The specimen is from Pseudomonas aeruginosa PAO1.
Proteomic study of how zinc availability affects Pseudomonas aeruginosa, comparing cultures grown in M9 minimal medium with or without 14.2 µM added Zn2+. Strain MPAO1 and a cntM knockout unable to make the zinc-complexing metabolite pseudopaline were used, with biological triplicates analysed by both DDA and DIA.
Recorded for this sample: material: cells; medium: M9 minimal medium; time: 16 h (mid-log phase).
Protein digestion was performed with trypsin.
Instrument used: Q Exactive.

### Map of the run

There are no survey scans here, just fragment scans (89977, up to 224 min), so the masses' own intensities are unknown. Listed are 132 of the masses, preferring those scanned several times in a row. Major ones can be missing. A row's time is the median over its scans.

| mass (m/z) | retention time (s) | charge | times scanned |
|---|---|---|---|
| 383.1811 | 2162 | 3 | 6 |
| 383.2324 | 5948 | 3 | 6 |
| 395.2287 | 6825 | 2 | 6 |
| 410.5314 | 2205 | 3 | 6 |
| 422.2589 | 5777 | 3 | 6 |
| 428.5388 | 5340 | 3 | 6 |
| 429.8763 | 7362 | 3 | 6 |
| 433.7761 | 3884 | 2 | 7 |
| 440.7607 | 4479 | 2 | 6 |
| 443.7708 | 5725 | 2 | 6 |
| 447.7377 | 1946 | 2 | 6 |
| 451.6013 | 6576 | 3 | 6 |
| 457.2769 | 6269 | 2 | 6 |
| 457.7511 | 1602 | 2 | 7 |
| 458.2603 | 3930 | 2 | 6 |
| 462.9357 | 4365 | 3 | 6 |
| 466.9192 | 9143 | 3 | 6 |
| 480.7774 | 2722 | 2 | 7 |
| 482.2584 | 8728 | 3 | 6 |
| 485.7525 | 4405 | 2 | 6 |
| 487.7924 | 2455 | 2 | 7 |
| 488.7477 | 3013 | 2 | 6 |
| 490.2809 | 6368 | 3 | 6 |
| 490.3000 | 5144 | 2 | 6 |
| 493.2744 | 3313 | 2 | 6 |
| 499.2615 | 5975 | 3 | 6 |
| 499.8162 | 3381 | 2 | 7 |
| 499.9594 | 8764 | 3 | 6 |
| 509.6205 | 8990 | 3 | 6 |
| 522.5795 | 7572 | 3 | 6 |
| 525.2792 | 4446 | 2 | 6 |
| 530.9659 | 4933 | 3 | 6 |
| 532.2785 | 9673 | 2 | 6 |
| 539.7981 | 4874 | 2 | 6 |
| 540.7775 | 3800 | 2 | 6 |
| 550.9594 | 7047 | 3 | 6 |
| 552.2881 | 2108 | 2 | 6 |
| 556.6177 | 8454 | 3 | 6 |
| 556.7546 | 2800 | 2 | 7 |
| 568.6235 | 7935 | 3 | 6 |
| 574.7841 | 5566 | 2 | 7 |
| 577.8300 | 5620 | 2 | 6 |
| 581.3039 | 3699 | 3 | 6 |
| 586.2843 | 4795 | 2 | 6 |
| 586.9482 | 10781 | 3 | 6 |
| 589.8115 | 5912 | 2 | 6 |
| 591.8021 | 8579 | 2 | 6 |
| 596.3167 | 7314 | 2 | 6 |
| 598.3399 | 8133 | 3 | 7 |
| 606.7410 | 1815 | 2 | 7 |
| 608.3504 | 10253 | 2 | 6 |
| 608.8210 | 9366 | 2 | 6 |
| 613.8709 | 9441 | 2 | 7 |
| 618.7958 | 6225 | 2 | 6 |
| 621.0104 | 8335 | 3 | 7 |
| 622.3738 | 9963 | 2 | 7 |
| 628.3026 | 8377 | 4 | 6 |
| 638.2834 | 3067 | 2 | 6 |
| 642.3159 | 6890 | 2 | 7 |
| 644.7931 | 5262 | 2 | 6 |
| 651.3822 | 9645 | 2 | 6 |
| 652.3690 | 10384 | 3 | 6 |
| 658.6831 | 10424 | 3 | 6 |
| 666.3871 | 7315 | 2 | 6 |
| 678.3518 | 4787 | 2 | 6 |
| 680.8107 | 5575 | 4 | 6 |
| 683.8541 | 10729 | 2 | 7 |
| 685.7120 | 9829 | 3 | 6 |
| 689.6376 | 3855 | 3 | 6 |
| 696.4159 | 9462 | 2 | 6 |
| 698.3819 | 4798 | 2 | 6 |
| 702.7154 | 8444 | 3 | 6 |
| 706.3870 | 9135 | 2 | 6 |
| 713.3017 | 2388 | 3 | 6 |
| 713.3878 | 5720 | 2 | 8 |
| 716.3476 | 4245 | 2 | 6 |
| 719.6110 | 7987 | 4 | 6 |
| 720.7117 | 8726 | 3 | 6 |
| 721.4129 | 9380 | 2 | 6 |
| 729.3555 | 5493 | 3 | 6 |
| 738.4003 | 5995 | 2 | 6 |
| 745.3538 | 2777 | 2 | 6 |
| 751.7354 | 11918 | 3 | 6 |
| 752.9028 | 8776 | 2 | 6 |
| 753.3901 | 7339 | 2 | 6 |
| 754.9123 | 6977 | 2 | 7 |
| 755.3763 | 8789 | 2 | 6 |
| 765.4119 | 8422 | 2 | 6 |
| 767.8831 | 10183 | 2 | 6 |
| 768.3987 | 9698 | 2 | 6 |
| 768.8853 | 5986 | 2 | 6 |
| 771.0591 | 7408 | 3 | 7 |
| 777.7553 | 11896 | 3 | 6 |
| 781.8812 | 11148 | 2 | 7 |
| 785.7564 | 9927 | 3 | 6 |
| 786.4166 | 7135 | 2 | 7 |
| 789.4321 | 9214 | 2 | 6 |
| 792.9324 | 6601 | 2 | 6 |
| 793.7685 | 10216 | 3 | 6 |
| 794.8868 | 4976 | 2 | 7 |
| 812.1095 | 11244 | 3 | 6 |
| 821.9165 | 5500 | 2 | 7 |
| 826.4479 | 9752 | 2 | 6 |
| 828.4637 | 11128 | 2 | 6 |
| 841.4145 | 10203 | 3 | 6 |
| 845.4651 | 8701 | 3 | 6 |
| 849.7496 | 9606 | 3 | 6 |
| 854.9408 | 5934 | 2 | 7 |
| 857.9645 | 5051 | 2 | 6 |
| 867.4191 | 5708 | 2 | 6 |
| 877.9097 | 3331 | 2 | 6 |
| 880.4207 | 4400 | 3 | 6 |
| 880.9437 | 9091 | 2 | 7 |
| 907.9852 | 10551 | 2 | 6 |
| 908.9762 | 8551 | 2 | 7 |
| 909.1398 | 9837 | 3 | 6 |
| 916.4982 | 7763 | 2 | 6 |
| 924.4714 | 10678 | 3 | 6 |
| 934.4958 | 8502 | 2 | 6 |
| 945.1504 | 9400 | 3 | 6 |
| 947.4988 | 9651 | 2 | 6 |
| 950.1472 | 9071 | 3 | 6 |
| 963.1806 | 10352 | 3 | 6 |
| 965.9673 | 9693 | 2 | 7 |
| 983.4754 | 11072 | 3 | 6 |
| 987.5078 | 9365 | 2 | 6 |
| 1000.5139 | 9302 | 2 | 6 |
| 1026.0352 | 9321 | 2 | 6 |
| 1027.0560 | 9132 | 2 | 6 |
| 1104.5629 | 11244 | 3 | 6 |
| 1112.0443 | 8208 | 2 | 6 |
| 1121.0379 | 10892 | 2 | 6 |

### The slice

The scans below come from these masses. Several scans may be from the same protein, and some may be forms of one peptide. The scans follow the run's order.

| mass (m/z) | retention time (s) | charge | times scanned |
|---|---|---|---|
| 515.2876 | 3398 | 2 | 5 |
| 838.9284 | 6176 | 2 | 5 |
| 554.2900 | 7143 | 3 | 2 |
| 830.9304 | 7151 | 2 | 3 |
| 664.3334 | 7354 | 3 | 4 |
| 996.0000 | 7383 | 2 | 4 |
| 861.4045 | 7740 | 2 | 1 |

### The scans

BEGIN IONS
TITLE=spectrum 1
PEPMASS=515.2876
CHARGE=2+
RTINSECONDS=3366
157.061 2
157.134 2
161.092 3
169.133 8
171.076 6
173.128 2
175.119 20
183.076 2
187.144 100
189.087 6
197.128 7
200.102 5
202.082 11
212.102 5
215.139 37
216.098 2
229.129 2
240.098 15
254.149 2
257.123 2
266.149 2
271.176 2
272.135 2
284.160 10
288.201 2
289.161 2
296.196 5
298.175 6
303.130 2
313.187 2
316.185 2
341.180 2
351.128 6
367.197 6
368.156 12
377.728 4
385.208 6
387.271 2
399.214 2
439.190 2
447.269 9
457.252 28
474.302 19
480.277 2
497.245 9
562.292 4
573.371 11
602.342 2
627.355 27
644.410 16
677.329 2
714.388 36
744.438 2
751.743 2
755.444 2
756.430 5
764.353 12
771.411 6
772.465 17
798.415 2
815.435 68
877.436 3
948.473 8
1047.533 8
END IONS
Identified fragments:
ion	m/z
internal TS-CO	161.092
internal TS-H2O	171.076
y1+	175.119
a2+	187.144
internal TS	189.087
b2-H2O+	197.128
b2+	215.139
y2-NH3+	272.135
y2+	289.161
b3-H2O+	298.175
b3+	316.185
b4-H2O+	385.208
y8-H2O++	399.214
y4+	457.252
y5-NH3+	497.245
y6+	627.355
y7+	714.388
y8-NH3+	798.415
y8+	815.435
Best candidate: TLTSIGPANR
Match probability: 0.99
Other possibilities: none
Likely also present: SNTPVVAISDDGSKR (3+, m/z 515.93): b2+ 202.082, b3+ 303.130, y4+ 447.269, y5+ 562.292, y7+ 764.353, y8+ 877.436, y9+ 948.473, y10+ 1047.533

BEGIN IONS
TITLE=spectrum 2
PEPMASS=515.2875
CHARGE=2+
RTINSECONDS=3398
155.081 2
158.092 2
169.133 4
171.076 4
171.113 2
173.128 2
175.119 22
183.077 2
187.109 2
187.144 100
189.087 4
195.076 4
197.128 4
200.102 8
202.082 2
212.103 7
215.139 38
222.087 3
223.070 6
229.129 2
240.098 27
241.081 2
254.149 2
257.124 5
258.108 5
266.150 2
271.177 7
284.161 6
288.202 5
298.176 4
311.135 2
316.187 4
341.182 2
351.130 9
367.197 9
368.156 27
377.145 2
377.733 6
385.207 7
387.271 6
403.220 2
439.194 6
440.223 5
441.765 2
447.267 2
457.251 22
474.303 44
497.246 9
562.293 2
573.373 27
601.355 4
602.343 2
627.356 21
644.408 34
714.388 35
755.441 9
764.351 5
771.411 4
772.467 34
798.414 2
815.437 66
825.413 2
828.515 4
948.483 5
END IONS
The same precursor as scan 1. Recurring here: that scan's b2+, b3+, y1+, y4+, y6+, y7+ and y8+.
Identified fragments:
ion	m/z
internal GP	155.081
y1-NH3+	158.092
internal TS-H2O	171.076
internal IG	171.113
y1+	175.119
a2+	187.144
internal TS	189.087
b2-H2O+	197.128
b2+	215.139
b3-H2O+	298.176
b3+	316.187
b4-H2O+	385.207
b4+	403.220
y4-NH3+	440.223
y4+	457.251
y5-NH3+	497.246
y6+	627.356
y7+	714.388
y8-NH3+	798.414
y8+	815.437
Best candidate: TLTSIGPANR
Match probability: 0.95
Other possibilities: none
Likely also present: EQQAVSVLR (2+, m/z 515.29): b2+ 258.108, y2+ 288.202, y3+ 387.271, y4+ 474.303, y5+ 573.373, y6+ 644.408, y7+ 772.467

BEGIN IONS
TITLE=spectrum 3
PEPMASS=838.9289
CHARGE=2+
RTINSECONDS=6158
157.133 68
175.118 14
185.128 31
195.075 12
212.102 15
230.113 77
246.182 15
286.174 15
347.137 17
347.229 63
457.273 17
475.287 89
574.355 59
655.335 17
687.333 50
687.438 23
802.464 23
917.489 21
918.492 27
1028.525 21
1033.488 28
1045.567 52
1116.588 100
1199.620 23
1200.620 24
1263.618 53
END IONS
Identified fragments:
ion	m/z
a2+	157.133
b2+	185.128
internal TQ-H2O	212.102
internal TQ	230.113
y2+	246.182
b3+	286.174
internal QM[+15.9949]A	347.137
y3+	347.229
y4-H2O+	457.273
y4+	475.287
y5+	574.355
y12-H2O++	687.333
y6+	687.438
y7+	802.464
y8+	917.489
y9-NH3+	1028.525
y9+	1045.567
y10+	1116.588
y11-CH4SO+	1199.620
y11-CH4SO+ isotope	1200.620
y11+	1263.618
Best candidate: ALTQM[+15.9949]AQDDIVQTVK
Match probability: 0.99
Other possibilities: none

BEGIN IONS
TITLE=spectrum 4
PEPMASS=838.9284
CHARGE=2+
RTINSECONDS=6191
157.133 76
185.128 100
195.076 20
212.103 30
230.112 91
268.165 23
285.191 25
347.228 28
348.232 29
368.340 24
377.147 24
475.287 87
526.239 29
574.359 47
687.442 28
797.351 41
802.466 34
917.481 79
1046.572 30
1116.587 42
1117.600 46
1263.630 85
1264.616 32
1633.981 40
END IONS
Same precursor as scan 3. The peaks in common include that scan's b2+, y3+, y4+, y5+, y6+, y7+, y10+ and y11+.
Identified fragments:
ion	m/z
a2+	157.133
b2+	185.128
internal TQ-H2O	212.103
internal TQ	230.112
b3-H2O+	268.165
y3+	347.228
internal TQM[+15.9949]	377.147
y4+	475.287
y5+	574.359
y6+	687.442
y7+	802.466
y10+	1116.587
y10+ isotope	1117.600
y11+	1263.630
Best candidate: ALTQM[+15.9949]AQDDIVQTVK
Match probability: 0.99
Other possibilities: none

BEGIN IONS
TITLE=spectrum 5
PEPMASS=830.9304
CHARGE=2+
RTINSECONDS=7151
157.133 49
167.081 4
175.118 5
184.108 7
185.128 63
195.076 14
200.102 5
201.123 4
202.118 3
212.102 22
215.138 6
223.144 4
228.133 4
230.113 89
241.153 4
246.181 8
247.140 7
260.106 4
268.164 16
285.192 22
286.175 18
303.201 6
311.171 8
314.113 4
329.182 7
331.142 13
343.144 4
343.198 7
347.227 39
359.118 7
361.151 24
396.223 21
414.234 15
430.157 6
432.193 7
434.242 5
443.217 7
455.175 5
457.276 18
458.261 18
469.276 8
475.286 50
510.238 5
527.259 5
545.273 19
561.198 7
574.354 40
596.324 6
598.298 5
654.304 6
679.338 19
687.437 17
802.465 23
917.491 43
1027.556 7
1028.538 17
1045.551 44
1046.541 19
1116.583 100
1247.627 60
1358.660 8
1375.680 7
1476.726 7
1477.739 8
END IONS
Relative to scan 4, this peptide measures about 16.00 Da lighter. The peaks in common include scan 4's b2+, y3+, y4+, y5+, y6+, y7+ and y10+. Moved by the same mass: scan 4's y11+ to 1247.627.
Identified fragments:
ion	m/z
a2+	157.133
b2+	185.128
internal AQ	200.102
internal TV	201.123
internal TQ-CO	202.118
internal TQ-H2O	212.102
internal LT	215.138
internal VQ	228.133
internal TQ	230.113
y2+	246.181
internal QM	260.106
b3-H2O+	268.164
b3+	286.175
internal VQT-H2O	311.171
internal VQT	329.182
internal QMA	331.142
internal TQM-H2O	343.144
internal LTQ	343.198
y3+	347.227
internal QDD	359.118
internal TQM	361.151
b4-H2O+	396.223
b4+	414.234
internal AQDD	430.157
internal TQMA	432.193
y4-H2O+	457.276
y4-NH3+	458.261
y4+	475.286
b5-H2O+	527.259
b5+	545.273
y5+	574.354
b6-H2O+	598.298
y12-H2O++	679.338
y6+	687.437
y7+	802.465
y8+	917.491
y9+	1045.551
y10+	1116.583
y11+	1247.627
y12-NH3+	1358.660
y12+	1375.680
y13+	1476.726
y13+ isotope	1477.739
Best candidate: ALTQMAQDDIVQTVK
Match probability: 0.99
Other possibilities: none

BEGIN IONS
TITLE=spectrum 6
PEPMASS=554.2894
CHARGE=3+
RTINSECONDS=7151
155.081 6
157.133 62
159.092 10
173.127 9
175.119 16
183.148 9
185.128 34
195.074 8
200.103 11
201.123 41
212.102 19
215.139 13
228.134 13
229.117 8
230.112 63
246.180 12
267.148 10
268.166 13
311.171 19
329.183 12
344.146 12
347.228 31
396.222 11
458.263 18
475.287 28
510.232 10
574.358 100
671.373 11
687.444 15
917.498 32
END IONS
Same neutral mass as scan 5, in a different charge state and at about the same time. Recurring here: scan 5's b2+, y2+, y3+, y4+, y5+, y6+ and y8+.
Identified fragments:
ion	m/z
a2+	157.133
internal TV-CO	173.127
b2+	185.128
internal AQ	200.103
internal TV	201.123
internal TQ-H2O	212.102
internal LT	215.139
internal VQ	228.134
internal DI	229.117
internal TQ	230.112
y2+	246.180
b3-H2O+	268.166
internal VQT-H2O	311.171
internal VQT	329.183
internal DDI	344.146
y3+	347.228
b4-H2O+	396.222
y4-NH3+	458.263
y4+	475.287
y5+	574.358
y6+	687.444
y8+	917.498
Best candidate: ALTQMAQDDIVQTVK
Match probability: 0.99
Other possibilities: none

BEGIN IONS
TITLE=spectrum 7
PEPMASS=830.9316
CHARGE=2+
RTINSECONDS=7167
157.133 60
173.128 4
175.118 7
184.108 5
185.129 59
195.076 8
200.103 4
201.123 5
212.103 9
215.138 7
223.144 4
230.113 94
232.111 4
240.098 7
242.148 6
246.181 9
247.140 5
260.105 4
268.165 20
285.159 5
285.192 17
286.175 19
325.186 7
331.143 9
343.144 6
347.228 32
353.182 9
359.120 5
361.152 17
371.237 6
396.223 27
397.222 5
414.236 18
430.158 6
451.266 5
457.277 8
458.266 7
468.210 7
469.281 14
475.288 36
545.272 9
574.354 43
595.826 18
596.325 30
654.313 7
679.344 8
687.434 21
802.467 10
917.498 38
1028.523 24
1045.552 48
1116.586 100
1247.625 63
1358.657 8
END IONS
The same neutral mass as scan 6, at another charge and at about the same time. Recurring here: that scan's b2+, y2+, y3+, y4+, y5+, y6+ and y8+.
Identified fragments:
ion	m/z
a2+	157.133
internal TV-CO	173.128
b2+	185.129
internal AQ	200.103
internal TV	201.123
internal TQ-H2O	212.103
internal LT	215.138
internal TQ	230.113
internal QM-CO	232.111
y2+	246.181
internal QM	260.105
b3-H2O+	268.165
b3+	286.175
internal QMA	331.143
internal TQM-H2O	343.144
y3+	347.228
internal QDD	359.120
internal TQM	361.152
b4-H2O+	396.223
b4+	414.236
internal AQDD	430.158
y4-H2O+	457.277
y4-NH3+	458.266
y4+	475.288
b5+	545.272
y5+	574.354
y12-H2O++	679.344
y6+	687.434
y7+	802.467
y8+	917.498
y9-NH3+	1028.523
y9+	1045.552
y10+	1116.586
y11+	1247.625
y12-NH3+	1358.657
Best candidate: ALTQMAQDDIVQTVK
Match probability: 0.99
Other possibilities: none

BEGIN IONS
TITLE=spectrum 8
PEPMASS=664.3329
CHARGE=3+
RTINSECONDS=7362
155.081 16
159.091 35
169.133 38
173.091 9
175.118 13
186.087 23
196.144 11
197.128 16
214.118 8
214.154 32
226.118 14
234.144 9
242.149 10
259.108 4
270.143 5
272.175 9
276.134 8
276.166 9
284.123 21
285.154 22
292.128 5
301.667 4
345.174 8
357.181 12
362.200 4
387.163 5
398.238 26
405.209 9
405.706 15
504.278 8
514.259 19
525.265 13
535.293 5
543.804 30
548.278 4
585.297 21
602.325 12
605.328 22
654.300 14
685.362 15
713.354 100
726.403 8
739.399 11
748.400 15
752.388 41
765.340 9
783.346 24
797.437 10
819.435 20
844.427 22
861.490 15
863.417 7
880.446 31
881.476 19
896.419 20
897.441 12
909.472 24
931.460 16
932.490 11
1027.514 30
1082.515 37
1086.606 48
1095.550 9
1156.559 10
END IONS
Identified fragments:
ion	m/z
W immonium	159.091
y3-NH3++	173.091
y2+	234.144
y3-NH3+	345.174
b6++	357.181
y3+	362.200
b7++	405.706
b4+	514.259
y4+	525.265
b9++	548.278
b5+	585.297
y5+	654.300
a6+	685.362
b6+	713.354
y6-H2O+	765.340
y6+	783.346
a8+	881.476
y7+	896.419
b8+	909.472
y8+	1082.515
b9+	1095.550
Best candidate: LREDAQPVWLEEYQSK
Match probability: 0.99
Other possibilities: none

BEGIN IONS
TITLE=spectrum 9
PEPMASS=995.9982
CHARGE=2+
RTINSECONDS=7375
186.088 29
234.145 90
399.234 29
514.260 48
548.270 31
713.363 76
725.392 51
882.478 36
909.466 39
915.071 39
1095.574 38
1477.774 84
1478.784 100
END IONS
Same neutral mass as scan 8, at another charge and at about the same time. Recurring here: scan 8's b4+, b6+, b8+, b9+ and y2+.
Identified fragments:
ion	m/z
y2+	234.145
b3+	399.234
b4+	514.260
b6+	713.363
b8+	909.466
b9+	1095.574
Best candidate: LREDAQPVWLEEYQSK
Match probability: 0.90
Other possibilities: none

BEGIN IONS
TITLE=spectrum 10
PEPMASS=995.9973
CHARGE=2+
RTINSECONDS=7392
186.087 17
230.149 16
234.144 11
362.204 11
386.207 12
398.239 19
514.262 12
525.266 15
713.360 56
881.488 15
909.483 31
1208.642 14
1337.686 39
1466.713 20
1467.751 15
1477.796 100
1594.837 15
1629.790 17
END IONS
The same precursor as scan 9 and at about the same time. Shared peaks include scan 9's b4+, b6+, b8+ and y2+.
Identified fragments:
ion	m/z
y2+	234.144
y3+	362.204
b4+	514.262
y4+	525.266
b6+	713.360
a8+	881.488
b8+	909.483
b10+	1208.642
b11+	1337.686
b13+	1629.790
Best candidate: LREDAQPVWLEEYQSK
Match probability: 0.99
Other possibilities: none

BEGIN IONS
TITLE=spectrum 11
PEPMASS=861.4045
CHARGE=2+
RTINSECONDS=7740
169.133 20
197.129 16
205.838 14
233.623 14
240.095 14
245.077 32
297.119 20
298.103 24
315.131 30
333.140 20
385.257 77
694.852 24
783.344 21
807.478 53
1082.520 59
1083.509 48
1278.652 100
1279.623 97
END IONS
Against scan 8, the neutral mass is about 269.18 Da lighter. Recurring here: scan 8's y6+ and y8+. Shifted by that mass: scan 8's b4+ to 245.077 (b2+ here).
Identified fragments:
ion	m/z
b2+	245.077
b3-H2O+	298.103
internal DAQ	315.131
y11-H2O++	694.852
y6+	783.344
y8+	1082.520
y10+	1278.652
Best candidate: EDAQPVWLEEYQSK
Match probability: 0.90
Other possibilities: none

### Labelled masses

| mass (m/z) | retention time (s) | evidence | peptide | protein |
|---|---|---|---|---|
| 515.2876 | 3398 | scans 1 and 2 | TLTSIGPANR | nuoF |
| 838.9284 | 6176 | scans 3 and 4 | ALTQM[+15.9949]AQDDIVQTVK | nuoF |
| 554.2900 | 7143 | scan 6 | ALTQMAQDDIVQTVK | nuoF |
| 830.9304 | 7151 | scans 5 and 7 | ALTQMAQDDIVQTVK | nuoF |
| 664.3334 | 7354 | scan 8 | LREDAQPVWLEEYQSK | nuoF |
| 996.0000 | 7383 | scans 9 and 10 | LREDAQPVWLEEYQSK | nuoF |
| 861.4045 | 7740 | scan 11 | EDAQPVWLEEYQSK | nuoF |

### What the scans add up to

- Scans 1, 2, 3, 4, 5, 6, 7, 8, 9, 10 and 11: 4 peptides of NADH-quinone oxidoreductase subunit F (nuoF, Q9I0J7). These scans cover residues 2-11, 25-40 and 49-63 of its 448 residues.